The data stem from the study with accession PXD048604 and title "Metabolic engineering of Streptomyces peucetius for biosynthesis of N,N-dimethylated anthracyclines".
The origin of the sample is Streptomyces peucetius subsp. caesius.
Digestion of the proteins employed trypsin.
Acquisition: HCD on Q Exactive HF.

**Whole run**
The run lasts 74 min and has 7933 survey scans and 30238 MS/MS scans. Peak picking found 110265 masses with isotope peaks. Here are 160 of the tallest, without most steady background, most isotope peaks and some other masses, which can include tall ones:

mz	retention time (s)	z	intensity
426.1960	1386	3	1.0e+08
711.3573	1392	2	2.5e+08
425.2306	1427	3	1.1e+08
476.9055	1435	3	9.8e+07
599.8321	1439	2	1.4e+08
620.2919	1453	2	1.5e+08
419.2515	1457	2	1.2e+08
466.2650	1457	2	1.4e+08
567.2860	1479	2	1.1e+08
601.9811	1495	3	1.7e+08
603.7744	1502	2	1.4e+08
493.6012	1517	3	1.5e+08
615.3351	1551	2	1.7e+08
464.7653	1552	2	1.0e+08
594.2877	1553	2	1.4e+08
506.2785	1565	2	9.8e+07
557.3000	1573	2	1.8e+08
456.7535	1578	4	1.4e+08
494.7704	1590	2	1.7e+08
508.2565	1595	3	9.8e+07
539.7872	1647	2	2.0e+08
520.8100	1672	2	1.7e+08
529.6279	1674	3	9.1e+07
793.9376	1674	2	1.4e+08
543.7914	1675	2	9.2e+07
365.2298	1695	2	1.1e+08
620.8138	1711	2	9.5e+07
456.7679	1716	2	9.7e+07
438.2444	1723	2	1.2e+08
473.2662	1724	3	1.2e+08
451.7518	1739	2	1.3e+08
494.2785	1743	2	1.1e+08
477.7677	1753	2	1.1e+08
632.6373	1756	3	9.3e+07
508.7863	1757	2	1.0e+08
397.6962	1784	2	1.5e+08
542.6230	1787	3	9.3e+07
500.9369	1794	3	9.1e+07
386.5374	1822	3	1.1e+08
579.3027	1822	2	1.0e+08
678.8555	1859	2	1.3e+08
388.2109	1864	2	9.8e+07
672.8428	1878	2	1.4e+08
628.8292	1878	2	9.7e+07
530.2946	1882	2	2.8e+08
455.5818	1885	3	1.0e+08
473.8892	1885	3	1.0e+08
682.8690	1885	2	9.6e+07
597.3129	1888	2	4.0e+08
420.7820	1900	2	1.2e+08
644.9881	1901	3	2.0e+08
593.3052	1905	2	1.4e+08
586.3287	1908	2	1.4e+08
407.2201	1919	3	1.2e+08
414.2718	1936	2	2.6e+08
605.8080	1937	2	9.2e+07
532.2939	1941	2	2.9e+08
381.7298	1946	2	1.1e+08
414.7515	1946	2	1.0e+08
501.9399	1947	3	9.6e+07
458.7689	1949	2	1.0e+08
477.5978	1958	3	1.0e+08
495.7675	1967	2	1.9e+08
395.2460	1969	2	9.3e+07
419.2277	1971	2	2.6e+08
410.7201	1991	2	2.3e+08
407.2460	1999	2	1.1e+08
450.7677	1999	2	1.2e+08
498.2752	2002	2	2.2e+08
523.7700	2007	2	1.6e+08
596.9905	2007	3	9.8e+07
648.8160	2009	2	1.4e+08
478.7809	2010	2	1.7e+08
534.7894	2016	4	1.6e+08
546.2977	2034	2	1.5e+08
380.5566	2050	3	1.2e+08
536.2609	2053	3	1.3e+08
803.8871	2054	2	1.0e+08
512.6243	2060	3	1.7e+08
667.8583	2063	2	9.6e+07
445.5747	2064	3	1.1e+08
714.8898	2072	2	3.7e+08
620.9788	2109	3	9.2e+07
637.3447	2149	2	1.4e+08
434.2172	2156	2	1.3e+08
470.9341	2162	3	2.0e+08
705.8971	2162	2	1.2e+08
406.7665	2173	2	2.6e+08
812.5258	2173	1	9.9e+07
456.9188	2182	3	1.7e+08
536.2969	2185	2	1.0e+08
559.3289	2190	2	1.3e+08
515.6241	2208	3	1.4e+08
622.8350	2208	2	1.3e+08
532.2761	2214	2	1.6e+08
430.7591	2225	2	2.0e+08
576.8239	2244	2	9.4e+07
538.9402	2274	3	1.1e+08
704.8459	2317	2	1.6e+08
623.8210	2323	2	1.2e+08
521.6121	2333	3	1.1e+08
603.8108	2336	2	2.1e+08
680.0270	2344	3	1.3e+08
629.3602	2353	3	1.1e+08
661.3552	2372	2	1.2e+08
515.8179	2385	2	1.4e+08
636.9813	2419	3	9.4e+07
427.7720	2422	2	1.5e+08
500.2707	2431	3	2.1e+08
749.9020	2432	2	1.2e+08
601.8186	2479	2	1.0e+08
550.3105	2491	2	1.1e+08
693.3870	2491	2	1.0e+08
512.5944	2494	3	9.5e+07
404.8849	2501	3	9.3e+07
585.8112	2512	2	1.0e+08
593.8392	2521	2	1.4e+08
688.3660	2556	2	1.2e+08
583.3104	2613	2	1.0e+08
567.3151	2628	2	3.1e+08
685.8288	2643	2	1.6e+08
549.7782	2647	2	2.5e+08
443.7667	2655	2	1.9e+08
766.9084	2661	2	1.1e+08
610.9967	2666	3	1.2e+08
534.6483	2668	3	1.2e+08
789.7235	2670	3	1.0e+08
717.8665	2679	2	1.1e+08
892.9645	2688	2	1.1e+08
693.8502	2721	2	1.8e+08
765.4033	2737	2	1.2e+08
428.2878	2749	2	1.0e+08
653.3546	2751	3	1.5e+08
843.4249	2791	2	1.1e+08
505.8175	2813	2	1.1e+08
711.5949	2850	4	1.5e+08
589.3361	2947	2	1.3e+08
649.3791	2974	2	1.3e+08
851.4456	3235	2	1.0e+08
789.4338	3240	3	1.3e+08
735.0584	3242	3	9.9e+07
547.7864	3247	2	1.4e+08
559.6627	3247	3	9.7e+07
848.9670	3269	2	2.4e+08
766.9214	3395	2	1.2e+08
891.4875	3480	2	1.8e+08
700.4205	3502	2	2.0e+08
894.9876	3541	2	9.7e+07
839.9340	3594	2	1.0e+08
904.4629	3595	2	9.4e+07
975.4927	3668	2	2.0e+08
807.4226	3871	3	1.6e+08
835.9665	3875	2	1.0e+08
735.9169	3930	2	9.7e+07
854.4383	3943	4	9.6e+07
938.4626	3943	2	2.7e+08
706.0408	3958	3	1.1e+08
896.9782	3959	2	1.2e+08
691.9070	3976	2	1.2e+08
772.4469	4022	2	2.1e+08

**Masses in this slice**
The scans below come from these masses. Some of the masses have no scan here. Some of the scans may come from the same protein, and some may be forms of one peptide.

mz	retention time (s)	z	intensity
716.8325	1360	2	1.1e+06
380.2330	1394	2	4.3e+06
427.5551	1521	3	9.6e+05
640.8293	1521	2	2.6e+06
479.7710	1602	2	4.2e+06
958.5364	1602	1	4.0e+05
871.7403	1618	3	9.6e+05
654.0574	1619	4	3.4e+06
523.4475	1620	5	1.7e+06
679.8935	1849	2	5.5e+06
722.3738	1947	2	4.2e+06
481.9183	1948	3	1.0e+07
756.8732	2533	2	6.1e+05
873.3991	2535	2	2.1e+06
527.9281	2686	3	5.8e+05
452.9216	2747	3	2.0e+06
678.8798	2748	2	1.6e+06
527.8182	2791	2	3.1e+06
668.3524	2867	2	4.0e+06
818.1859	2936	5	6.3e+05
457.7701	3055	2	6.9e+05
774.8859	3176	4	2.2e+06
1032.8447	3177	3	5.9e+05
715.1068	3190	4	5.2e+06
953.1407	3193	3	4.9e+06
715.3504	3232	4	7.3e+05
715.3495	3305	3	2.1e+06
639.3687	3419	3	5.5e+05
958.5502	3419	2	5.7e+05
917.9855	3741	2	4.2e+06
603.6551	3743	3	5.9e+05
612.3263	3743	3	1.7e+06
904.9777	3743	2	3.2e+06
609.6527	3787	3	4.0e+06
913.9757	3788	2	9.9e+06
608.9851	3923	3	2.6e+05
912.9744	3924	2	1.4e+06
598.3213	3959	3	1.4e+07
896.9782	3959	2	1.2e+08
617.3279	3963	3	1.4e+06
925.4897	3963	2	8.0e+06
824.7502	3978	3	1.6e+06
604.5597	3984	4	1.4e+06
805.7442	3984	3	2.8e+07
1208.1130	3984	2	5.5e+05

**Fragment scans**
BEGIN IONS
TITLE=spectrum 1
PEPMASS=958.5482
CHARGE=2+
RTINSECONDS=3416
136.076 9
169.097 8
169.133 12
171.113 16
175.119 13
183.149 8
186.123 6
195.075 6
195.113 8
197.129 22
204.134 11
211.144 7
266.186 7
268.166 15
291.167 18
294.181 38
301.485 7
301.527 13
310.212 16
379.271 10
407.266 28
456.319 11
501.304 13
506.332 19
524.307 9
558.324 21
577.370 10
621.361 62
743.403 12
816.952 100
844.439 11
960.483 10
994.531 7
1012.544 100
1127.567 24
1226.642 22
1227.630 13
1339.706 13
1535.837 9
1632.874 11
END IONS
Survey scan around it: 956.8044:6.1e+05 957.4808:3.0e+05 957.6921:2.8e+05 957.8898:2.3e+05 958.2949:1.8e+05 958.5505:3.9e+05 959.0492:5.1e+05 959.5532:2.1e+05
Assignment: VAIPPVIVDPATGQGPLSGK
Match confidence: firm
Interpreted peaks: 1012.54 (y11), 816.95 (y17(2+)), 621.36 (internal-PPVIVD), 294.18 (internal-PPV), 407.27 (internal-IPPV), 1127.57 (y12), 1226.64 (y13), 197.13 (internal-PV), 558.32 (y6), 506.33 (internal-PPVIV), 291.17 (y3), 310.21 (internal-PVI), 171.11 (b2), 268.17 (internal-GPL), 1339.71 (y14), 501.30 (y5), 169.13 (internal-PV-CO), 743.40 (y8), 204.13 (y2), 1632.87 (y17), 577.37 (b6), 1535.84 (y16), 524.31 (internal-PVIVD), 195.11 (internal-PP), 183.15 (internal-IP-CO), 169.10 (internal-PA), 266.19 (b3-H2O), 211.14 (internal-IP), 994.53 (y11-H2O), 186.12 (y2-H2O)

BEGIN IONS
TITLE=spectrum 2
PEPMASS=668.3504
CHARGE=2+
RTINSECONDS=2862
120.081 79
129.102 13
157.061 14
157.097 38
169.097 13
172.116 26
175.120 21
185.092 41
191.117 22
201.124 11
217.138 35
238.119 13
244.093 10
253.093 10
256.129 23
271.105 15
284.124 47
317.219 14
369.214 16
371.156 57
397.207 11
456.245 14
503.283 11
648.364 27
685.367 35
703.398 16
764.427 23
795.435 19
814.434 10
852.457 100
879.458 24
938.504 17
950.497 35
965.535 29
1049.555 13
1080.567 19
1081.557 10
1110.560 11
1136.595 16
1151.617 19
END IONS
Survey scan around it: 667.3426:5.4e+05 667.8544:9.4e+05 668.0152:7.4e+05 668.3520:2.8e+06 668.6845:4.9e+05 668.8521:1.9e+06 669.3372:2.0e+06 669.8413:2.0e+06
Assignment: SPADIGFSLATTR
Match confidence: firm
Interpreted peaks: 852.46 (y8), 120.08 (F immonium), 371.16 (b4), 284.12 (internal-PAD), 185.09 (b2), 157.10 (a2), 965.54 (y9), 648.36 (y6), 256.13 (b3), 175.12 (y1), 1080.57 (y10), 795.44 (y7), 238.12 (b3-H2O), 169.10 (internal-PA), 397.21 (internal-PADI), 201.12 (internal-SL)

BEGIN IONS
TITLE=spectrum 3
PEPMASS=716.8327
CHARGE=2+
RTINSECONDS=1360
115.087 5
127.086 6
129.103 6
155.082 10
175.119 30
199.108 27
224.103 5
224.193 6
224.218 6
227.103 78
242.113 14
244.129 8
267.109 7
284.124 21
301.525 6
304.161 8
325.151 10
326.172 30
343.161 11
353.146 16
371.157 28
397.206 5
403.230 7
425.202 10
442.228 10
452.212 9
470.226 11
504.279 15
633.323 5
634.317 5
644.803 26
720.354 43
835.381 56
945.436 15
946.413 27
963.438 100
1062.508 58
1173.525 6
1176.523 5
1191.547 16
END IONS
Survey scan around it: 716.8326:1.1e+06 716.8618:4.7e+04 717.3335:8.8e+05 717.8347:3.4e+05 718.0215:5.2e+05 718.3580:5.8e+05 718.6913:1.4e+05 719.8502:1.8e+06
Assignment: SGPEVQDSETVER
Match confidence: firm
Interpreted peaks: 963.44 (y8), 227.10 (internal-PE), 1062.51 (y9), 835.38 (y7), 720.35 (y6), 175.12 (y1), 326.17 (internal-PEV), 371.16 (b4), 946.41 (y8-NH3), 199.11 (internal-PE-CO), 644.80 (y11(2+)), 284.12 (internal-GPE), 1191.55 (y10), 353.15 (b4-H2O), 504.28 (y4), 945.44 (y8-H2O), 242.11 (b3), 343.16 (a4), 470.23 (b5), 155.08 (internal-GP), 442.23 (a5), 452.21 (b5-H2O), 304.16 (y2), 403.23 (y3), 127.09 (internal-GP-CO), 224.10 (b3-H2O), 633.32 (y5)

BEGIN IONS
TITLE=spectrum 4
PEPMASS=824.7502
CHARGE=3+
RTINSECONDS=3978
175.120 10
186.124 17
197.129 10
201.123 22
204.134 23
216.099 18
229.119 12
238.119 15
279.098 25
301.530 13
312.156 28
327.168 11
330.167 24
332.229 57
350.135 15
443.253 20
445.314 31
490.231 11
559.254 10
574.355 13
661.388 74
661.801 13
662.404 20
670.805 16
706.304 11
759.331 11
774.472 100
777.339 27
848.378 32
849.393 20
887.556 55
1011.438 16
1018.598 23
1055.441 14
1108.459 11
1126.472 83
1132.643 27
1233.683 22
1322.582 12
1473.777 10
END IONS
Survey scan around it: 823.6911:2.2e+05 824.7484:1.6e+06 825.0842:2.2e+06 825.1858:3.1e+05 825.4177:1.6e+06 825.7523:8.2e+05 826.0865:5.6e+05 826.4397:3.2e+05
Assignment: APGTYSAEAYDITNMIISEIKK[+57.0215]
Match confidence: fair
Not ruled out: APGTYSAEAYDITNMIISEIK[+57.0215]K (speculative)
The peaks do not settle the modification site.
Interpreted peaks for the leading candidate: 774.47 (y6), 1126.47 (b11), 661.39 (y5), 332.23 (y2), 887.56 (y7), 848.38 (b9), 445.31 (y3), 312.16 (internal-DIT-H2O), 777.34 (b8), 1132.64 (y9), 279.10 (internal-YD), 330.17 (internal-DIT), 1018.60 (y8), 204.13 (y1), 1233.68 (y10), 201.12 (internal-IS), 443.25 (internal-IISE), 216.10 (internal-TN), 186.12 (y1-H2O), 1011.44 (b10), 350.14 (internal-AYD), 574.36 (y4), 229.12 (internal-DI), 1322.58 (b13-H2O), 1108.46 (b11-H2O), 759.33 (b8-H2O), 490.23 (b5), 327.17 (b4), 559.25 (b6-H2O)

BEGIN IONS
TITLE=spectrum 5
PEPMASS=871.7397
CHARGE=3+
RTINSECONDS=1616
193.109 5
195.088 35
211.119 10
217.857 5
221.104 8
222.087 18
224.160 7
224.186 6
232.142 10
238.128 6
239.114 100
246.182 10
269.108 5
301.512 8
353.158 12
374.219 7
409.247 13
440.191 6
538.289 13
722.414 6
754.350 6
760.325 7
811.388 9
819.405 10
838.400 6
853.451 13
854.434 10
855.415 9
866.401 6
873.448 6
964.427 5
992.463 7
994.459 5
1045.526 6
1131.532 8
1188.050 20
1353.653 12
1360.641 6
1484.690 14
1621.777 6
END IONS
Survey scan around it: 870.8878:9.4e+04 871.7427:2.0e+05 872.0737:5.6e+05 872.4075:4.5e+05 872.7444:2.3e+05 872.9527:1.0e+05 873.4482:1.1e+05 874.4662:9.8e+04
Assignment: THNSTSGVAHHMSGDEKDAIEYVK
Match confidence: good
Interpreted peaks: 239.11 (b2), 1188.05 (y22(2+)), 1484.69 (y13), 538.29 (y4), 409.25 (y3), 353.16 (b3), 1353.65 (y12), 246.18 (y2), 211.12 (a2), 811.39 (y14(2+)), 221.10 (b2-H2O), 760.33 (b15(2+)), 992.46 (b10), 722.41 (y6), 1621.78 (y14), 440.19 (b4), 269.11 (internal-HM)

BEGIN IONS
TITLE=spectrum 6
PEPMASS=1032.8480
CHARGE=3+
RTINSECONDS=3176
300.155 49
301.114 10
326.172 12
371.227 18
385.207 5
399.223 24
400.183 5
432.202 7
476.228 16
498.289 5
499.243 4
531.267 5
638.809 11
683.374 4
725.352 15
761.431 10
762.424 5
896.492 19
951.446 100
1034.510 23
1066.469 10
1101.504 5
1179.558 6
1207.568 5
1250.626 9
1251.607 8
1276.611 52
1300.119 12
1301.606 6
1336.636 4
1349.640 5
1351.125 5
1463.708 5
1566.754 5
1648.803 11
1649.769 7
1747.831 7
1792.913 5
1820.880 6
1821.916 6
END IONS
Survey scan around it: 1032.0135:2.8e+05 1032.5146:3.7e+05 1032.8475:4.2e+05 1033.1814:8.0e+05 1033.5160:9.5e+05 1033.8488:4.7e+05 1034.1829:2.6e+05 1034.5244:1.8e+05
Assignment: ALDVVNAGRPPC[+57.0215]PLC[+57.0215]SLPLDPEGHVC[+57.0215]PR
Match confidence: good
Interpreted peaks: 951.45 (y8), 1276.61 (y11), 300.16 (b3), 399.22 (b4), 896.49 (b9), 371.23 (a4), 476.23 (y8(2+)), 725.35 (y6), 1300.12 (y23(2+)), 326.17 (internal-PLD), 638.81 (y11(2+)), 1066.47 (y9), 1250.63 (b12), 432.20 (y3), 1179.56 (y10), 1349.64 (y24(2+)), 531.27 (y4), 498.29 (b5), 1207.57 (y21(2+)), 683.37 (b7)

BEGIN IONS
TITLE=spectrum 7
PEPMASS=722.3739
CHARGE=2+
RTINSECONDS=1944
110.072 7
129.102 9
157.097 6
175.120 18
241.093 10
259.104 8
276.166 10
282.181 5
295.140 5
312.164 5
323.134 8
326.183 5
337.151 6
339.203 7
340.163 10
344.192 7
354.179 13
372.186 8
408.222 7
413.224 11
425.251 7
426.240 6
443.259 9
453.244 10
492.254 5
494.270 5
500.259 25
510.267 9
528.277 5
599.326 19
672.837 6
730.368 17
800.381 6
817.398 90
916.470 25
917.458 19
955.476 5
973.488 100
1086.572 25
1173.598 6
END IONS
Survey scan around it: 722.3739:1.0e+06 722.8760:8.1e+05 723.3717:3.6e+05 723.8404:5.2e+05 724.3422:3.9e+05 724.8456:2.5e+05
Assignment: VGGGSLGVSMVSHTR
Match confidence: firm
Interpreted peaks: 973.49 (y9), 817.40 (y7), 1086.57 (y10), 916.47 (y8), 500.26 (y4), 599.33 (y5), 175.12 (y1), 730.37 (y6), 413.22 (y3), 340.16 (b5-H2O), 276.17 (y2), 453.24 (b6-H2O), 510.27 (b7-H2O), 129.10 (a2), 259.10 (internal-GGGS), 110.07 (H immonium), 157.10 (b2), 1173.60 (y11), 800.38 (y7-NH3), 672.84 (y14(2+)), 528.28 (b7), 955.48 (y9-H2O)

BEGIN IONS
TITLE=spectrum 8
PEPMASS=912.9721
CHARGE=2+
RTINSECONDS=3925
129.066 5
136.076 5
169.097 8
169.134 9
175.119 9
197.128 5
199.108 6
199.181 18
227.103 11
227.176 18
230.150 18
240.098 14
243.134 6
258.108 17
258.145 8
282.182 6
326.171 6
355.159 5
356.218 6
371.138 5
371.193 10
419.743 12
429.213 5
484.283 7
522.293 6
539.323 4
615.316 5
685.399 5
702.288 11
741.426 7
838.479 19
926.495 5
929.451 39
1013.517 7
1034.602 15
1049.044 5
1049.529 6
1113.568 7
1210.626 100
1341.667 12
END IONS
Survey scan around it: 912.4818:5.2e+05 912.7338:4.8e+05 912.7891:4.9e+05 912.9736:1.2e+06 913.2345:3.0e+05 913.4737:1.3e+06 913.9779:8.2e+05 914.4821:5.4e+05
Assignment: LLEQMPAIPLW[+31.9898]YYR
Match confidence: good
Interpreted peaks: 1210.63 (y9), 929.45 (y6), 227.18 (b2), 199.18 (a2), 258.11 (internal-EQ), 240.10 (internal-EQ-H2O), 1341.67 (y10), 702.29 (y4-NH3), 371.19 (internal-LEQ), 175.12 (y1), 169.10 (internal-PA), 1113.57 (y8), 282.18 (internal-PAI), 243.13 (internal-LE), 356.22 (b3), 136.08 (Y immonium), 429.21 (internal-PLW[+31.9898]), 615.32 (b5)

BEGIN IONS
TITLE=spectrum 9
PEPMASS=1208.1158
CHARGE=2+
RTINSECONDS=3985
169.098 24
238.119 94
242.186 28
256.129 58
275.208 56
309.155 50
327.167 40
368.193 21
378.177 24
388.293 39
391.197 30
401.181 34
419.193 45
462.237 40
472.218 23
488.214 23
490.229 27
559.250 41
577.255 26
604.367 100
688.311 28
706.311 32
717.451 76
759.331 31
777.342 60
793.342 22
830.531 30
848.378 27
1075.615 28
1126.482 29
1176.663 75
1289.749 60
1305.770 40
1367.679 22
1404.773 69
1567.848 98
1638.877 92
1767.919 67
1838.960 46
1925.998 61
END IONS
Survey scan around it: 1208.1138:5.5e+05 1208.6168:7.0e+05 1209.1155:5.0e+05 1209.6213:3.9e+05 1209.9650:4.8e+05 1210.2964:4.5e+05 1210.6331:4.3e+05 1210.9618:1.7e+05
Assignment: APGTYSAEAYDITNMIISEIKK
Match confidence: firm
Interpreted peaks: 604.37 (y5), 1567.85 (y13), 238.12 (internal-PGT-H2O), 1638.88 (y14), 717.45 (y6), 1176.66 (y10), 1404.77 (y12), 1767.92 (y15), 1926.00 (y17), 777.34 (b8), 1289.75 (y11), 256.13 (internal-PGT), 275.21 (y2), 309.16 (b4-H2O), 1838.96 (y16), 419.19 (internal-PGTY), 559.25 (b6-H2O), 327.17 (b4), 462.24 (a5), 388.29 (y3), 759.33 (b8-H2O), 830.53 (y7), 1126.48 (b11), 242.19 (internal-IK), 1075.62 (y9), 490.23 (b5), 848.38 (b9), 577.26 (b6), 169.10 (b2), 472.22 (b5-H2O)

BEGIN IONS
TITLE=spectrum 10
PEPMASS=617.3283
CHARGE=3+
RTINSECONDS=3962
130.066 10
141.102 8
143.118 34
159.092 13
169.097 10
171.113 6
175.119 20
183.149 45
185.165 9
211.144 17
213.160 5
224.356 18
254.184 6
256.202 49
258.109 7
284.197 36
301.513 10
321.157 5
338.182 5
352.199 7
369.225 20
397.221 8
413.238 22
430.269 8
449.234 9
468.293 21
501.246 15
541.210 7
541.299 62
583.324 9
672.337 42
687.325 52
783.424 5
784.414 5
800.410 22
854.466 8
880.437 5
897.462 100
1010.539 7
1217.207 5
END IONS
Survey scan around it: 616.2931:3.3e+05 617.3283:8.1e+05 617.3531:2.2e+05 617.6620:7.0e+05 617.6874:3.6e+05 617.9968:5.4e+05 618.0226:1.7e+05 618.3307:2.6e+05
Assignment: [+57.0215]-LLEQMPAIPLWYYR
Match confidence: good
Interpreted peaks: 897.46 (y6), 541.30 (b4), 687.33 (y4), 256.20 (a2), 183.15 (internal-IP-CO), 672.34 (b5), 284.20 (b2), 143.12 (a1), 413.24 (b3), 800.41 (y5), 175.12 (y1), 211.14 (internal-IP), 501.25 (y3), 159.09 (W immonium), 169.10 (internal-PA), 449.23 (y6(2+)), 397.22 (internal-PLW), 141.10 (internal-PA-CO), 1010.54 (y7), 258.11 (internal-EQ), 171.11 (b1), 321.16 (y2-NH3), 338.18 (y2), 880.44 (y6-NH3)

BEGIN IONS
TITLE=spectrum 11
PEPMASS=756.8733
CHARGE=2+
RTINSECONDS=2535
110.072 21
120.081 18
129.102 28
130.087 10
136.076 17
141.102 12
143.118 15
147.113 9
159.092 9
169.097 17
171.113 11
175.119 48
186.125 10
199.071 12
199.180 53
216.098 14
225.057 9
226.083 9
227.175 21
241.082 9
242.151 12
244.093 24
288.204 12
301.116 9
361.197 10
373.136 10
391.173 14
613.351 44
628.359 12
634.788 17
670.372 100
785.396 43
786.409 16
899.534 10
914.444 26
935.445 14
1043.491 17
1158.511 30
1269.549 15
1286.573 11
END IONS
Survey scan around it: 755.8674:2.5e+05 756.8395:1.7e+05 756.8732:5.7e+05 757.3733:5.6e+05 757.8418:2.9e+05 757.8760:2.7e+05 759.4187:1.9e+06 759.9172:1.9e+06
Assignment: LLQDEEN[+0.9840]GPPMLR
Match confidence: firm
Interpreted peaks: 670.37 (y6), 199.18 (a2), 175.12 (y1), 613.35 (y5), 785.40 (y7), 1158.51 (y10), 914.44 (y8), 244.09 (internal-QD), 227.18 (b2), 634.79 (y11-H2O(2+)), 1043.49 (y9), 1269.55 (y11-NH3), 216.10 (internal-QD-CO), 242.15 (internal-LQ), 288.20 (y2), 1286.57 (y11), 373.14 (internal-QDE)

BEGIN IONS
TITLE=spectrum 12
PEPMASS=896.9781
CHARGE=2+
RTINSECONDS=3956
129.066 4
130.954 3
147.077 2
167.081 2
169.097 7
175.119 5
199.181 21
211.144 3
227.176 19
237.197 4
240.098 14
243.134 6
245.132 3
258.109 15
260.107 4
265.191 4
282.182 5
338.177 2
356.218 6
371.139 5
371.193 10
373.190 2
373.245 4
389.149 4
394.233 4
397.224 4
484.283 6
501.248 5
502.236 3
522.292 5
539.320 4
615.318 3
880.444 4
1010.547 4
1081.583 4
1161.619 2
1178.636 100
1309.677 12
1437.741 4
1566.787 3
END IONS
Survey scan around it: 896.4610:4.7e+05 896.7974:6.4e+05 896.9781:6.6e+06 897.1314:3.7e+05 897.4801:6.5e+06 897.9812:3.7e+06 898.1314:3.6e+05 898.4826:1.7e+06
Compared with scan 10, the neutral mass is about 57.02 Da lighter. Shared peaks include that scan's y1, y3 and y7. Moved by the same mass: that scan's b2 to 227.18, b3 to 356.22, b5 to 615.32.
Assignment: LLEQMPAIPLWYYR
Match confidence: firm
Interpreted peaks: 1178.64 (y9), 199.18 (a2), 227.18 (b2), 258.11 (internal-EQ), 240.10 (internal-EQ-H2O), 1309.68 (y10), 371.19 (internal-LEQ), 169.10 (internal-PA), 356.22 (b3), 243.13 (internal-LE), 282.18 (internal-PAI), 501.25 (y3), 175.12 (y1), 371.14 (internal-EQM-H2O), 397.22 (internal-PLW), 389.15 (internal-EQM), 1081.58 (y8), 260.11 (internal-QM), 1010.55 (y7), 1437.74 (y11), 880.44 (y6-NH3), 615.32 (b5), 502.24 (internal-LEQM), 211.14 (internal-IP), 1566.79 (y12), 1161.62 (y9-NH3)

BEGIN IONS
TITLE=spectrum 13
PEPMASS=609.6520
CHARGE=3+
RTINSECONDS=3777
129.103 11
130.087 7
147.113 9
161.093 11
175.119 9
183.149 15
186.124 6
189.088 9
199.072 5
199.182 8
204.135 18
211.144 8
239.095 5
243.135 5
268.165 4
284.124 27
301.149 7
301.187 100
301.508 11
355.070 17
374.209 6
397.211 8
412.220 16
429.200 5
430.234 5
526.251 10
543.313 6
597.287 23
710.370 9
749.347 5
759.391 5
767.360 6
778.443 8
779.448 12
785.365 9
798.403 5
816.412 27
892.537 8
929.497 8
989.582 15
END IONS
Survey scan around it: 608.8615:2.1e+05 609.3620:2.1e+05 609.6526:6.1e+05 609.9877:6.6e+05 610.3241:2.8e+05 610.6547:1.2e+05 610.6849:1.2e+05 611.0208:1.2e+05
Assignment: TSPADLEALLGSEIEPGK
Match confidence: firm
Interpreted peaks: 301.19 (y3), 816.41 (y8), 284.12 (internal-PAD), 597.29 (internal-PADLEA), 204.14 (y2), 412.22 (y4-H2O), 161.09 (a2), 129.10 (y1-H2O), 526.25 (internal-PADLE), 785.37 (b8), 189.09 (b2), 147.11 (y1), 397.21 (internal-PADL), 929.50 (y9), 130.09 (y1-NH3), 767.36 (b8-H2O), 543.31 (y5), 186.12 (y2-H2O), 430.23 (y4), 798.40 (y8-H2O), 243.14 (internal-LE), 429.20 (internal-ADLE), 759.39 (y7)

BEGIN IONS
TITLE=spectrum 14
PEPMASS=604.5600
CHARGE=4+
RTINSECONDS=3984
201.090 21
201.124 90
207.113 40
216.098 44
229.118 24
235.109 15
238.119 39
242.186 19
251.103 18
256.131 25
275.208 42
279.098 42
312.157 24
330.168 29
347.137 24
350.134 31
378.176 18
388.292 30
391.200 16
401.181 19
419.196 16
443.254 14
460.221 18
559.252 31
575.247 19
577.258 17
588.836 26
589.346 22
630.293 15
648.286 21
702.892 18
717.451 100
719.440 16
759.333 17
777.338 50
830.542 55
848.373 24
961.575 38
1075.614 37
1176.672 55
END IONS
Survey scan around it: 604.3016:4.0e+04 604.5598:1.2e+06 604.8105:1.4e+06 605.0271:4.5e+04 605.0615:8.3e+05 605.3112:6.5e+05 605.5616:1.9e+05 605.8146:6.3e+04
Same neutral mass as scan 9, at another charge and at about the same time. Recurring here: that scan's b8, b9, y2, y3, y6, y7, y9 and y10.
Assignment: APGTYSAEAYDITNMIISEIKK
Match confidence: firm
Interpreted peaks: 717.45 (y6), 201.12 (internal-IS), 830.54 (y7), 1176.67 (y10), 777.34 (b8), 216.10 (internal-TN), 275.21 (y2), 279.10 (internal-YD), 207.11 (internal-AY-CO), 238.12 (internal-PGT-H2O), 961.58 (y8), 1075.61 (y9), 559.25 (b6-H2O), 350.13 (internal-AYD), 388.29 (y3), 330.17 (internal-DIT), 588.84 (y10(2+)), 256.13 (internal-PGT), 229.12 (internal-DI), 347.14 (internal-TNM), 848.37 (b9), 312.16 (internal-DIT-H2O), 648.29 (b7), 242.19 (internal-IK), 251.10 (internal-YS), 460.22 (internal-ITNM), 702.89 (y12(2+)), 759.33 (b8-H2O), 577.26 (b6), 419.20 (internal-PGTY), 630.29 (b7-H2O), 235.11 (internal-AY)

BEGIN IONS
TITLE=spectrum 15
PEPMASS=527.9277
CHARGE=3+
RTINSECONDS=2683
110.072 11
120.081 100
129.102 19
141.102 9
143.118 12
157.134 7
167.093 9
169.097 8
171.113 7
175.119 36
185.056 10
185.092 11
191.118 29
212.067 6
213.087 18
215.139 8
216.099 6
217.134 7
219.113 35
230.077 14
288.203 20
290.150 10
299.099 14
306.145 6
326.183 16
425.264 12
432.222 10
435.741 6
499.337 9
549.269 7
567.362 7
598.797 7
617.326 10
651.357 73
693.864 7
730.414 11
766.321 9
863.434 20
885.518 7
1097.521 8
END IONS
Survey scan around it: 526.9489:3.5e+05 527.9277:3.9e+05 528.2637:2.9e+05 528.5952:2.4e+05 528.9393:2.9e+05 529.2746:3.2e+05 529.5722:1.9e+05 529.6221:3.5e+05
Assignment: DNSAFALPDPEIHR
Match confidence: good
Interpreted peaks: 120.08 (F immonium), 651.36 (y5), 175.12 (y1), 219.11 (internal-AF), 191.12 (internal-AF-CO), 863.43 (y7), 213.09 (internal-PD), 326.18 (y5(2+)), 299.10 (b3-H2O), 230.08 (b2), 425.26 (y3), 185.09 (internal-PD-CO), 110.07 (H immonium), 290.15 (internal-AFA), 432.22 (y7(2+)), 212.07 (b2-H2O), 306.15 (internal-SAF)

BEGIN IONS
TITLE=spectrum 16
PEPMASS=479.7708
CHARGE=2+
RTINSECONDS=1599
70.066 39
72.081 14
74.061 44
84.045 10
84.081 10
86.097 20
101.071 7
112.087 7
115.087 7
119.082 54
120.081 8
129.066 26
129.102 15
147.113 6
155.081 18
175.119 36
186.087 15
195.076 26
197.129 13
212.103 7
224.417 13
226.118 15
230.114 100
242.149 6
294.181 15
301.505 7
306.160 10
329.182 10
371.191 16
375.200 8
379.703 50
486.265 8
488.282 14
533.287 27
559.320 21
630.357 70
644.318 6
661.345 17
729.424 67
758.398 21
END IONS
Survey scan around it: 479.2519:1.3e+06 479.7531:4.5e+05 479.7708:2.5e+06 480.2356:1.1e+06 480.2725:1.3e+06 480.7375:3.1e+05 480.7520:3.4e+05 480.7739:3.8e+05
Assignment: TQVAALAER
Match confidence: firm
Interpreted peaks: 230.11 (b2), 630.36 (y6), 729.42 (y7), 74.06 (a1), 175.12 (y1), 559.32 (y5), 86.10 (L/I immonium), 72.08 (V immonium), 488.28 (y4), 84.05 (E-H2O immonium), 329.18 (b3), 375.20 (y3), 112.09 (R-NH3 immonium), 212.10 (b2-H2O), 101.07 (Q immonium), 242.15 (internal-VAA)

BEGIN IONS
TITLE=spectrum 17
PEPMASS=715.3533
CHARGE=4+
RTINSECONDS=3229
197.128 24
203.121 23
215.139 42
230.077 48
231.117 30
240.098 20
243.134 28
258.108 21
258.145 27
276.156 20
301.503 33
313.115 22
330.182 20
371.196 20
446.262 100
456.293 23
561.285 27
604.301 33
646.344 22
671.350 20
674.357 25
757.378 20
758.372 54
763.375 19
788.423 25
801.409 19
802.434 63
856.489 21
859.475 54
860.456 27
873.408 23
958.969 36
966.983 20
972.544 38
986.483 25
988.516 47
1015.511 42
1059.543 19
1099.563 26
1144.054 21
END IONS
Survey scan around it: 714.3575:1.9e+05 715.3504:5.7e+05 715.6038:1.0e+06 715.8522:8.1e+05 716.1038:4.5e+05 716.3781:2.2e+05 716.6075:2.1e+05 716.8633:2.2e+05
Assignment: GANDTLEQLEEARDKEAWGAIN[+0.9840]GLEK
Match confidence: good
Interpreted peaks: 446.26 (y4), 802.43 (y8), 988.52 (y9), 1015.51 (y18(2+)), 958.97 (y17(2+)), 258.15 (y2-H2O), 561.29 (y5), 1144.05 (y20(2+)), 276.16 (y2), 1059.54 (y10)

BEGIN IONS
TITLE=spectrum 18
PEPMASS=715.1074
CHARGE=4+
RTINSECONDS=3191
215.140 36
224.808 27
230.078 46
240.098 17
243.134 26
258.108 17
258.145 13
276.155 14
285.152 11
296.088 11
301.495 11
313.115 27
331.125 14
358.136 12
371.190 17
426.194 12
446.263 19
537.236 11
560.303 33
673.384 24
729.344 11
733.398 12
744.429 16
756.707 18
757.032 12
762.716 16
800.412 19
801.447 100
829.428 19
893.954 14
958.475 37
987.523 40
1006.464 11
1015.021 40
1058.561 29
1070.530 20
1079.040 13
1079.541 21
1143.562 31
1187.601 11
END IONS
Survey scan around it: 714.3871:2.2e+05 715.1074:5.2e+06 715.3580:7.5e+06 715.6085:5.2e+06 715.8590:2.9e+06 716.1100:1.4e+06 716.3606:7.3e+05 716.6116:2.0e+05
Compared with scan 17, the neutral mass is about 0.98 Da lighter. Shared peaks include that scan's y2 and y4. Moved by the same mass, divided by the ion's charge: scan 17's y5 to 560.30, y8 to 801.45, y9 to 987.52, y10 to 1058.56, y17(2+) to 958.48.
Assignment: GANDTLEQLEEARDKEAWGAINGLEK
Match confidence: firm
Interpreted peaks: 801.45 (y8), 230.08 (internal-ND), 1015.02 (y18(2+)), 987.52 (y9), 958.48 (y17(2+)), 215.14 (internal-TL), 560.30 (y5), 1143.56 (y20(2+)), 1058.56 (y10), 313.12 (internal-NDT-H2O), 243.13 (internal-LE), 673.38 (y6), 1079.54 (y19(2+) iso1), 1070.53 (y19-NH3(2+)), 800.41 (y21(3+)), 446.26 (y4), 829.43 (y15(2+)), 371.19 (internal-LEQ), 258.11 (internal-EQ), 240.10 (internal-EQ-H2O), 744.43 (y7), 762.72 (y20(3+)), 331.13 (internal-NDT), 893.95 (y16(2+)), 276.16 (y2), 1079.04 (y19(2+)), 258.15 (y2-H2O), 358.14 (b4), 1187.60 (y11)

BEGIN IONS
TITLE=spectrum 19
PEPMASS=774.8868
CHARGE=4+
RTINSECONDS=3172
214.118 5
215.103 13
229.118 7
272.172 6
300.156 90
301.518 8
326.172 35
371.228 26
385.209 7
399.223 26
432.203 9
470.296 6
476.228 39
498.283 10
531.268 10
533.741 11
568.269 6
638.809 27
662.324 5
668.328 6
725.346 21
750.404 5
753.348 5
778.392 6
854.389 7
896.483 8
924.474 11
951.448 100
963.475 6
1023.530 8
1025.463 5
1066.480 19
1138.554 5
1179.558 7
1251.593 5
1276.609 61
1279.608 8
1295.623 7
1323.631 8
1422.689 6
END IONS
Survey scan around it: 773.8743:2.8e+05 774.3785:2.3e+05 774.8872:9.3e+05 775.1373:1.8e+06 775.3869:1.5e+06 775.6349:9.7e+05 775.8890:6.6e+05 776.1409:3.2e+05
The same neutral mass as scan 6, in a different charge state and at about the same time. Recurring here: that scan's y4, y6, y8, y8(2+), y9, y10, y11 and y11(2+).
Assignment: ALDVVNAGRPPC[+57.0215]PLC[+57.0215]SLPLDPEGHVC[+57.0215]PR
Match confidence: firm
Interpreted peaks: 951.45 (y8), 300.16 (b3), 1276.61 (y11), 476.23 (y8(2+)), 326.17 (internal-PLD), 638.81 (y11(2+)), 371.23 (a4), 399.22 (b4), 725.35 (y6), 1066.48 (y9), 215.10 (internal-DV), 533.74 (y9(2+)), 531.27 (y4), 432.20 (y3), 229.12 (internal-LD), 854.39 (y7), 1179.56 (y10), 668.33 (y5), 272.17 (y2), 214.12 (internal-VN)

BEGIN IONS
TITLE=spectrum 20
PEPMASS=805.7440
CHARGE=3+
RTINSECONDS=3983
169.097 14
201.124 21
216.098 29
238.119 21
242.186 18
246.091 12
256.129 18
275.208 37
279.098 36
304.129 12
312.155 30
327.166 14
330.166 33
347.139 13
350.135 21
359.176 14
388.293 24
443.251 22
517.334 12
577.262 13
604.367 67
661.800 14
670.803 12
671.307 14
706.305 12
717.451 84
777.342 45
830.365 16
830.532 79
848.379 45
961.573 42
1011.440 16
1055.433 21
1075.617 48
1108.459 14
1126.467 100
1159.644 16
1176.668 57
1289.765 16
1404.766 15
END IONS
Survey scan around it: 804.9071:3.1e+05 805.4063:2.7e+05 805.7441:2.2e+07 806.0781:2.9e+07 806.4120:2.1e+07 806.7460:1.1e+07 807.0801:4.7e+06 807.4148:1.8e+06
The same neutral mass as scan 14, at another charge and at about the same time. The peaks in common include scan 14's b9, y2, y3, y6, y7, y8, y9 and y10.
Assignment: APGTYSAEAYDITNMIISEIKK
Match confidence: good
Not ruled out: PAGTYSAEAYDITNMIISEIKK (speculative)
The order of two neighbouring residues is in doubt.
Interpreted peaks for the leading candidate: 1126.47 (b11), 717.45 (y6), 830.53 (y7), 604.37 (y5), 1176.67 (y10), 1075.62 (y9), 848.38 (b9), 777.34 (b8), 961.57 (y8), 275.21 (y2), 279.10 (internal-YD), 330.17 (internal-DIT), 312.16 (internal-DIT-H2O), 216.10 (internal-TN), 388.29 (y3), 443.25 (internal-IISE), 201.12 (internal-IS), 350.14 (internal-AYD), 238.12 (internal-PGT-H2O), 242.19 (internal-IK), 256.13 (internal-PGT), 1011.44 (b10), 830.37 (b9-H2O), 1159.64 (y10-NH3), 1404.77 (y12), 327.17 (b4), 359.18 (internal-NMI), 1108.46 (b11-H2O), 169.10 (b2), 577.26 (b6), 347.14 (internal-TNM), 517.33 (y4), 246.09 (internal-NM)

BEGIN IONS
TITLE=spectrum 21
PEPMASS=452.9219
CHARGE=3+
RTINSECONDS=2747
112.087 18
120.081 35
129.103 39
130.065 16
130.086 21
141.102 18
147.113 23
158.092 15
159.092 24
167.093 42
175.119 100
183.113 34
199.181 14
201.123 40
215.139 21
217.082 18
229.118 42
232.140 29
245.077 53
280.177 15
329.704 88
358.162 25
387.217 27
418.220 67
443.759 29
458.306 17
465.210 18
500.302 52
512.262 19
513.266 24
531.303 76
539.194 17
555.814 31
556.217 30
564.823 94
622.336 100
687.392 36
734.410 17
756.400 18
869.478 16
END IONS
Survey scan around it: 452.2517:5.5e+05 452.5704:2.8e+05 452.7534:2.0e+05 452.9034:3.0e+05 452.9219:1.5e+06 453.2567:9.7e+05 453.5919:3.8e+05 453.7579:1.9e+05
Assignment: IDELLDEVVRR
Match confidence: firm
Interpreted peaks: 175.12 (y1), 622.34 (y10(2+)), 564.82 (y9(2+)), 329.70 (y5(2+)), 245.08 (internal-DE), 500.30 (y8(2+)), 229.12 (b2), 201.12 (a2), 555.81 (y9-H2O(2+)), 443.76 (y7(2+)), 387.22 (y6(2+)), 358.16 (b3), 217.08 (internal-DE-CO), 756.40 (y6-NH3), 112.09 (R-NH3 immonium), 869.48 (y7-NH3), 158.09 (y1-NH3)

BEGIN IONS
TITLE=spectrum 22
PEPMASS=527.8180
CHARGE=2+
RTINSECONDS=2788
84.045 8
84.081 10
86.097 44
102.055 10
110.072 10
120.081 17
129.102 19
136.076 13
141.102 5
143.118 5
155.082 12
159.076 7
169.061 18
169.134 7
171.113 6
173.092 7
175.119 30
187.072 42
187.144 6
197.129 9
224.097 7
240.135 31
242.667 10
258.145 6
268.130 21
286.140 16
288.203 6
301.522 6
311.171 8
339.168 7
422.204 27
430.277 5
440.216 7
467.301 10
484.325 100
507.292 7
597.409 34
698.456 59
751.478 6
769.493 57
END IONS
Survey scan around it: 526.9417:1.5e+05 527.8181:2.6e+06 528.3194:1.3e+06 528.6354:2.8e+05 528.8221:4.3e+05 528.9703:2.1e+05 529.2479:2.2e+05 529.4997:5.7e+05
Assignment: EGVATLPVLR
Match confidence: firm
Interpreted peaks: 484.33 (y4), 698.46 (y6), 769.49 (y7), 86.10 (L/I immonium), 187.07 (b2), 597.41 (y5), 175.12 (y1), 268.13 (b3-H2O), 169.06 (b2-H2O), 286.14 (b3), 155.08 (internal-AT-H2O), 102.06 (a1), 467.30 (y4-NH3), 197.13 (internal-PV), 84.05 (E-H2O immonium), 173.09 (internal-AT), 159.08 (a2), 440.22 (b5-H2O), 339.17 (b4-H2O), 169.13 (internal-PV-CO), 171.11 (internal-VA), 258.15 (a3), 751.48 (y7-H2O), 288.20 (y2), 143.12 (internal-VA-CO)

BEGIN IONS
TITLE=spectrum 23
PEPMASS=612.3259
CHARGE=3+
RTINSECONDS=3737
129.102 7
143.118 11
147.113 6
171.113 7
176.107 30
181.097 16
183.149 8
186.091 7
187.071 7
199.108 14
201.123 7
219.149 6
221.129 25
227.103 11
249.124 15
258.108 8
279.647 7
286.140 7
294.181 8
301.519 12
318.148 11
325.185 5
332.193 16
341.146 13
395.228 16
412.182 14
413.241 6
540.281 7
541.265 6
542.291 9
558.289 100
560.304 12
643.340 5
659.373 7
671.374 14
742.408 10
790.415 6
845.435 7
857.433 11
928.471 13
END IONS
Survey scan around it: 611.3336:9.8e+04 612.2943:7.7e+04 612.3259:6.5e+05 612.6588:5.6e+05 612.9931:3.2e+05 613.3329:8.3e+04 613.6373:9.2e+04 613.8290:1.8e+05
Assignment: FTPTLTFVADALPENAK
Match confidence: firm
Interpreted peaks: 558.29 (y5), 221.13 (a2), 332.19 (y3), 181.10 (internal-TP-H2O), 249.12 (b2), 199.11 (internal-TP), 412.18 (internal-PENA), 671.37 (y6), 928.47 (y9), 341.15 (internal-PEN), 560.30 (b5), 143.12 (internal-VA-CO), 227.10 (internal-PE), 857.43 (y8), 742.41 (y7), 542.29 (b5-H2O), 258.11 (internal-ADA), 279.65 (y5(2+)), 659.37 (internal-PTLTFV), 171.11 (internal-VA), 201.12 (y2-NH3), 129.10 (y1-H2O), 187.07 (internal-AD), 286.14 (internal-VAD), 540.28 (y5-H2O), 790.42 (b7-H2O), 413.24 (internal-TPTL), 147.11 (y1), 541.27 (y5-NH3), 643.34 (b6-H2O)

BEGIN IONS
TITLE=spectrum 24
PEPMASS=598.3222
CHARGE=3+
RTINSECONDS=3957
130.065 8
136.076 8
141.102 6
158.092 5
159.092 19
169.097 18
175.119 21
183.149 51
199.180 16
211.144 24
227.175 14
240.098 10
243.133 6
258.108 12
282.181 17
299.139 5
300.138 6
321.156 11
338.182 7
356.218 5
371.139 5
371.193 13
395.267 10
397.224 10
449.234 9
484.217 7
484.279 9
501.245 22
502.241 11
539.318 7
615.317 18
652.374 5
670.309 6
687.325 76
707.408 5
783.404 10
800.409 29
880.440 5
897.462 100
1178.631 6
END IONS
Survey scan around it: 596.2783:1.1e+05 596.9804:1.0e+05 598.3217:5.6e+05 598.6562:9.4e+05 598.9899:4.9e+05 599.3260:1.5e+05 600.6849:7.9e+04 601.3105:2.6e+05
Same neutral mass as scan 12, at another charge and at about the same time. The peaks in common include scan 12's b2, b3, b5, y1, y3 and y9.
Assignment: LLEQMPAIPLWYYR
Match confidence: firm
Interpreted peaks: 897.46 (y6), 687.33 (y4), 183.15 (internal-IP-CO), 800.41 (y5), 211.14 (internal-IP), 501.25 (y3), 175.12 (y1), 159.09 (W immonium), 615.32 (b5), 169.10 (internal-PA), 282.18 (internal-PAI), 199.18 (a2), 227.18 (b2), 371.19 (internal-LEQ), 258.11 (internal-EQ), 321.16 (y2-NH3), 783.40 (b7), 397.22 (internal-PLW), 240.10 (internal-EQ-H2O), 395.27 (internal-AIPL), 484.28 (b4), 449.23 (y6(2+)), 136.08 (Y immonium), 484.22 (y3-NH3), 338.18 (y2), 243.13 (internal-LE), 141.10 (internal-PA-CO), 300.14 (internal-MPA), 1178.63 (y9), 880.44 (y6-NH3), 356.22 (b3), 158.09 (y1-NH3)

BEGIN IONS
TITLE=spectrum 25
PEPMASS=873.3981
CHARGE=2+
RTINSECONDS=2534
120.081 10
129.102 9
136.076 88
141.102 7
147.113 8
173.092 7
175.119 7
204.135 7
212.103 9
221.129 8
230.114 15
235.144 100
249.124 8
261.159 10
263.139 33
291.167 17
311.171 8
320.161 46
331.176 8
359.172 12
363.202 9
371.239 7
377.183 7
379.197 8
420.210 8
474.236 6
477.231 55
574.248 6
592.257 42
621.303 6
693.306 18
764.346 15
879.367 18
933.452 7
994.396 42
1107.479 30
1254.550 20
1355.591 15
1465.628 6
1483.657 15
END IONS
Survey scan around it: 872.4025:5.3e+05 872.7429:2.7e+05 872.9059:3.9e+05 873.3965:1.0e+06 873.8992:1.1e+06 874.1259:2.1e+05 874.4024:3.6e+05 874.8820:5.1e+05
Assignment: YVGATFIDDATN[+0.9840]GEGSK
Match confidence: firm
Interpreted peaks: 235.14 (a2), 136.08 (Y immonium), 477.23 (y5), 320.16 (b3), 994.40 (y10), 592.26 (y6), 263.14 (b2), 1107.48 (y11), 1254.55 (y12), 879.37 (y9), 693.31 (y7), 291.17 (y3), 1355.59 (y13), 1483.66 (y15), 764.35 (y8), 230.11 (internal-GAT), 120.08 (F immonium), 261.16 (internal-FI), 129.10 (y1-H2O), 212.10 (internal-GAT-H2O), 249.12 (internal-TF), 221.13 (internal-TF-CO), 147.11 (y1), 420.21 (y4), 173.09 (internal-AT), 377.18 (internal-GATF), 574.25 (y6-H2O), 474.24 (b5-H2O), 621.30 (b6-H2O)

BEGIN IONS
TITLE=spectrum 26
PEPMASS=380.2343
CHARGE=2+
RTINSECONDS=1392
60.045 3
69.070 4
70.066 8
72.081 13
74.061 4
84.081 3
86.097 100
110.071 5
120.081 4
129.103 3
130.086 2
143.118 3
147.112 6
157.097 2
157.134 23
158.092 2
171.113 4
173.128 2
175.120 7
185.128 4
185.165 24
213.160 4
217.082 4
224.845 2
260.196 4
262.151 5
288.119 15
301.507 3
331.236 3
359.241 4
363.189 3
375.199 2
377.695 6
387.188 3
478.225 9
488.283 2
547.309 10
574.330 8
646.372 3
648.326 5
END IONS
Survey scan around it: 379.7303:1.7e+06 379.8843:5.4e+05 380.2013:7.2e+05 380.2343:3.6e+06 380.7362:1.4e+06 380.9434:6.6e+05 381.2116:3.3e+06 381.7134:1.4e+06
Assignment: IVSEAIK
Match confidence: fair
Interpreted peaks: 86.10 (L/I immonium), 185.17 (a2), 157.13 (internal-AI-CO), 288.12 (internal-SEA), 72.08 (V immonium), 547.31 (y5), 147.11 (y1), 260.20 (y2), 213.16 (b2), 217.08 (internal-SE), 185.13 (internal-AI), 84.08 (K-NH3 immonium), 129.10 (y1-H2O), 331.24 (y3), 387.19 (internal-VSEA), 646.37 (y6), 60.05 (S immonium), 130.09 (y1-NH3)

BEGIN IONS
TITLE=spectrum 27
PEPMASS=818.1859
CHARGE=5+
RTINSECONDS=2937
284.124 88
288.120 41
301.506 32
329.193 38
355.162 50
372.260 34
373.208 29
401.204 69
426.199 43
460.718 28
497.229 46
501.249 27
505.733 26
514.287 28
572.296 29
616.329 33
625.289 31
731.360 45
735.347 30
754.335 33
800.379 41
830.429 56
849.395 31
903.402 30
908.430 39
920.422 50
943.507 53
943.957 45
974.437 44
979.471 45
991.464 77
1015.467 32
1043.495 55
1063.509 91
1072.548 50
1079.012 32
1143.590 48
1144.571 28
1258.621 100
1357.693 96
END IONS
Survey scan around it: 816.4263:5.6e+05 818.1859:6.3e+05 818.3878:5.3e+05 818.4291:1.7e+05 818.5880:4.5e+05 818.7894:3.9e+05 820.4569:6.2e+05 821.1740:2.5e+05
Assignment: unassigned

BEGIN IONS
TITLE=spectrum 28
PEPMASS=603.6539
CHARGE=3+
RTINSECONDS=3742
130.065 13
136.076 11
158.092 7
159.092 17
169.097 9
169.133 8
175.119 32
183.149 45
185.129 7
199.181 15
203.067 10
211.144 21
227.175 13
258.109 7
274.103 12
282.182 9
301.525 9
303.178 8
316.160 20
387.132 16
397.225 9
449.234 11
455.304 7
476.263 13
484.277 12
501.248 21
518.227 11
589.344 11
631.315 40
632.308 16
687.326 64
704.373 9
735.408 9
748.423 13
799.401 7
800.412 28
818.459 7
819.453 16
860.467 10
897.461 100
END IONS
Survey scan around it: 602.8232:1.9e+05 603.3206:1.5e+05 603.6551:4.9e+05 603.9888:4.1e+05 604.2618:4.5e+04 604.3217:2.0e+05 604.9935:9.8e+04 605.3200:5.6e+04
Relative to scan 24, the neutral mass is about 16.00 Da heavier. Shared peaks include that scan's b2, b4, y1, y3, y4, y5, y6 and y6(2+). Moved by the same mass: scan 24's b5 to 631.32, b7 to 799.40.
Assignment: LLEQM[+15.9949]PAIPLWYYR
Match confidence: firm
Interpreted peaks: 897.46 (y6), 687.33 (y4), 183.15 (internal-IP-CO), 631.32 (b5), 175.12 (y1), 800.41 (y5), 501.25 (y3), 211.14 (internal-IP), 159.09 (W immonium), 199.18 (a2), 227.18 (b2), 484.28 (b4), 518.23 (internal-LEQM[+15.9949]), 136.08 (Y immonium), 449.23 (y6(2+)), 169.10 (internal-PA), 282.18 (internal-PAI), 735.41 (b7-CH4SO), 397.23 (internal-PLW), 185.13 (internal-AI), 158.09 (y1-NH3), 258.11 (internal-EQ), 799.40 (b7)

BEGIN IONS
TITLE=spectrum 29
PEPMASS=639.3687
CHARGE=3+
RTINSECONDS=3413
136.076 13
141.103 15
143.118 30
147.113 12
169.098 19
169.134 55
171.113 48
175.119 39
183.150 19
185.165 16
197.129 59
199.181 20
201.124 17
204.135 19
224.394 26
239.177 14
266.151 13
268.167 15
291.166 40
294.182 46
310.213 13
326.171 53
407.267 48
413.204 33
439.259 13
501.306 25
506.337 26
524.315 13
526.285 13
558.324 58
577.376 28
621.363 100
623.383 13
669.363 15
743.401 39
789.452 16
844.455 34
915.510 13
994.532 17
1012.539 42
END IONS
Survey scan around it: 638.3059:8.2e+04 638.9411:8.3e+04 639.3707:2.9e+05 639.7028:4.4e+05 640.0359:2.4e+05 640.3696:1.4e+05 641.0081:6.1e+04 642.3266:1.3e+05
Same neutral mass as scan 1, in a different charge state and at about the same time. Shared peaks include that scan's b2, b6, y2, y3, y5, y6, y8 and y11.
Assignment: VAIPPVIVDPATGQGPLSGK
Match confidence: firm
Interpreted peaks: 621.36 (internal-PPVIVD), 558.32 (y6), 171.11 (b2), 407.27 (internal-IPPV), 294.18 (internal-PPV), 1012.54 (y11), 291.17 (y3), 743.40 (y8), 844.46 (y9), 143.12 (a2), 577.38 (b6), 506.34 (internal-PPVIV), 501.31 (y5), 204.14 (y2), 994.53 (y11-H2O), 669.36 (y7-NH3), 268.17 (internal-GPL), 310.21 (internal-PVI), 147.11 (y1)

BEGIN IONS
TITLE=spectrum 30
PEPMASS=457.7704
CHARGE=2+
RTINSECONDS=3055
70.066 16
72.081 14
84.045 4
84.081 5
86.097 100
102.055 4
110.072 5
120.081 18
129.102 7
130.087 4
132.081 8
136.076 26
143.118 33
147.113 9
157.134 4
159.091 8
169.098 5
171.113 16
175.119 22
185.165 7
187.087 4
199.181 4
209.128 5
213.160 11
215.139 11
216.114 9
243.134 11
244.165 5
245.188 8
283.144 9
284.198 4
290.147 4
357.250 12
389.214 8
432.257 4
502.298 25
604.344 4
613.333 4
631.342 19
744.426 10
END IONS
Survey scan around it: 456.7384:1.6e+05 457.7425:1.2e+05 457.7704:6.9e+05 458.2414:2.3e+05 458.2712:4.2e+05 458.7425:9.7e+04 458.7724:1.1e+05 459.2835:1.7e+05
Assignment: GLLELVDR
Match confidence: firm
Interpreted peaks: 86.10 (L/I immonium), 143.12 (a2), 502.30 (y4), 175.12 (y1), 631.34 (y5), 171.11 (b2), 72.08 (V immonium), 243.13 (internal-LE), 215.14 (internal-LE-CO), 213.16 (internal-LV), 744.43 (y6), 389.21 (y3), 185.17 (internal-LV-CO), 102.06 (E immonium), 613.33 (y5-H2O), 290.15 (y2), 84.05 (E-H2O immonium), 284.20 (b3)

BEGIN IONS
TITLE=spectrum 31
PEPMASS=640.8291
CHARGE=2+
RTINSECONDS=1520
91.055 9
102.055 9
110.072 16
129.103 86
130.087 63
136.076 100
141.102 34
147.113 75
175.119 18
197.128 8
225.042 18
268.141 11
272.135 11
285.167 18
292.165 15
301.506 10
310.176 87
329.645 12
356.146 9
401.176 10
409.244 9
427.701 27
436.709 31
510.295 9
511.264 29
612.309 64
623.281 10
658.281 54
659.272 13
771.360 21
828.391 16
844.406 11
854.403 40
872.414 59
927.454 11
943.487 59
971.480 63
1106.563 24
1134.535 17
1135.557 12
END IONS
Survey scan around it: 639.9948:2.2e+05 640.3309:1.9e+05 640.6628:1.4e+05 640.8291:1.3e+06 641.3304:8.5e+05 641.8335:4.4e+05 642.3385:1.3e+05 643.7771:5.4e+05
Assignment: RDEQEITVYK
Match confidence: firm
Interpreted peaks: 136.08 (Y immonium), 310.18 (y2), 129.10 (y1-H2O), 147.11 (y1), 130.09 (y1-NH3), 971.48 (b8), 872.41 (b7), 943.49 (a8), 658.28 (b5), 854.40 (b7-H2O), 436.71 (b7(2+)), 427.70 (b7-H2O(2+)), 771.36 (b6), 1134.54 (b9), 292.17 (y2-H2O), 329.65 (b5(2+)), 272.14 (b2), 401.18 (b3), 510.30 (y4), 102.06 (E immonium), 409.24 (y3)

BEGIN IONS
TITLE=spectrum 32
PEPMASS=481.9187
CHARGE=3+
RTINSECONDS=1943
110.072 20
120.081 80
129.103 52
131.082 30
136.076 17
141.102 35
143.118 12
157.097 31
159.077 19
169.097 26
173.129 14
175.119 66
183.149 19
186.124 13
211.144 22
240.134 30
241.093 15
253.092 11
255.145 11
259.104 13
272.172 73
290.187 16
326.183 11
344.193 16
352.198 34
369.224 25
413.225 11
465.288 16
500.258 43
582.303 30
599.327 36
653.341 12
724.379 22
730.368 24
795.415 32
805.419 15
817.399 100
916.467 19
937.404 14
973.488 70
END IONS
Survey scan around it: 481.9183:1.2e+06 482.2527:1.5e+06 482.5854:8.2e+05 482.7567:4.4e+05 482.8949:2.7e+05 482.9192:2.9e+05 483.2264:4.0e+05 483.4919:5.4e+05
The same neutral mass as scan 7, at another charge and at about the same time. The peaks in common include that scan's y1, y3, y4, y5, y6, y7, y8 and y9.
Assignment: VGGGSLGVSMVSHTR
Match confidence: firm
Interpreted peaks: 817.40 (y7), 973.49 (y9), 175.12 (y1), 129.10 (a2), 500.26 (y4), 599.33 (y5), 157.10 (b2), 582.30 (y5-NH3), 730.37 (y6), 110.07 (H immonium), 916.47 (y8), 259.10 (internal-GGGS), 186.12 (a3), 413.23 (y3)

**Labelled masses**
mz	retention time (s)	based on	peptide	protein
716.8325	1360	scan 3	SGPEVQDSETVER	-
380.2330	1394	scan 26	IVSEAIK (uncertain)	-
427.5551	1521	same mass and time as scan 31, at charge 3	RDEQEITVYK	-
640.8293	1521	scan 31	RDEQEITVYK	-
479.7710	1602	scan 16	TQVAALAER	DUF3090 domain-containing protein (A0ABY6I2N4)
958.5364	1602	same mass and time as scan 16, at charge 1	TQVAALAER	DUF3090 domain-containing protein (A0ABY6I2N4)
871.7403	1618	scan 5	THNSTSGVAHHMSGDEKDAIEYVK	-
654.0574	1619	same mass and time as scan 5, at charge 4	THNSTSGVAHHMSGDEKDAIEYVK	-
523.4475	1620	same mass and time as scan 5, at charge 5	THNSTSGVAHHMSGDEKDAIEYVK	-
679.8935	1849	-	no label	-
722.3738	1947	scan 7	VGGGSLGVSMVSHTR	-
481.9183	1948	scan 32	VGGGSLGVSMVSHTR	-
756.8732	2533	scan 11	LLQDEEN[+0.9840]GPPMLR	DUF3090 domain-containing protein (A0ABY6I2N4)
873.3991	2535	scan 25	YVGATFIDDATN[+0.9840]GEGSK	-
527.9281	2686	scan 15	DNSAFALPDPEIHR	-
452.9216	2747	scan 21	IDELLDEVVRR	DUF3090 domain-containing protein (A0ABY6I2N4)
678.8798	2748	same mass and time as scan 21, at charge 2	IDELLDEVVRR	DUF3090 domain-containing protein (A0ABY6I2N4)
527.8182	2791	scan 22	EGVATLPVLR	-
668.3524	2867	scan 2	SPADIGFSLATTR	-
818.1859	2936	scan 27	no label	-
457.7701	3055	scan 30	GLLELVDR	-
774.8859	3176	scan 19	ALDVVNAGRPPC[+57.0215]PLC[+57.0215]SLPLDPEGHVC[+57.0215]PR	DUF3090 domain-containing protein (A0ABY6I2N4)
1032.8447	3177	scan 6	ALDVVNAGRPPC[+57.0215]PLC[+57.0215]SLPLDPEGHVC[+57.0215]PR	DUF3090 domain-containing protein (A0ABY6I2N4)
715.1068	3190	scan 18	GANDTLEQLEEARDKEAWGAINGLEK	-
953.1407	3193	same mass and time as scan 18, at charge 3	GANDTLEQLEEARDKEAWGAINGLEK	-
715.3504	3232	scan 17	GANDTLEQLEEARDKEAWGAIN[+0.9840]GLEK	-
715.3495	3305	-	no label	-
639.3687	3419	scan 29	VAIPPVIVDPATGQGPLSGK	-
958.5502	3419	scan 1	VAIPPVIVDPATGQGPLSGK	-
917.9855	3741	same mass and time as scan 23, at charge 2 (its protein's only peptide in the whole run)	FTPTLTFVADALPENAK	rbfA (rests on one peptide)
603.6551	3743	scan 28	LLEQM[+15.9949]PAIPLWYYR	-
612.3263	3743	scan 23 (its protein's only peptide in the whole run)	FTPTLTFVADALPENAK	rbfA (rests on one peptide)
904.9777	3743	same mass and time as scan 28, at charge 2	LLEQM[+15.9949]PAIPLWYYR	-
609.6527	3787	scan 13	TSPADLEALLGSEIEPGK	-
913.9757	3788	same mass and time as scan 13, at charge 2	TSPADLEALLGSEIEPGK	-
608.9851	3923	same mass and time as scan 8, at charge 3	LLEQMPAIPLW[+31.9898]YYR	-
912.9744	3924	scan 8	LLEQMPAIPLW[+31.9898]YYR	-
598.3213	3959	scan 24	LLEQMPAIPLWYYR	-
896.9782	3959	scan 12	LLEQMPAIPLWYYR	-
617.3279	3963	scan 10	[+57.0215]-LLEQMPAIPLWYYR	-
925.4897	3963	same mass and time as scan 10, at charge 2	[+57.0215]-LLEQMPAIPLWYYR	-
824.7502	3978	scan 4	APGTYSAEAYDITNMIISEIKK[+57.0215] (uncertain)	-
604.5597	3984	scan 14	APGTYSAEAYDITNMIISEIKK	-
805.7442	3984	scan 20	APGTYSAEAYDITNMIISEIKK	-
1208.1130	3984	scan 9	APGTYSAEAYDITNMIISEIKK	-

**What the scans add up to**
- Scans 6, 11, 16, 19 and 21: 4 peptides of DUF3090 domain-containing protein (OGH68_07000, A0ABY6I2N4). These scans cover residues 45-64, 134-146 and 161-188 of its 196 residues.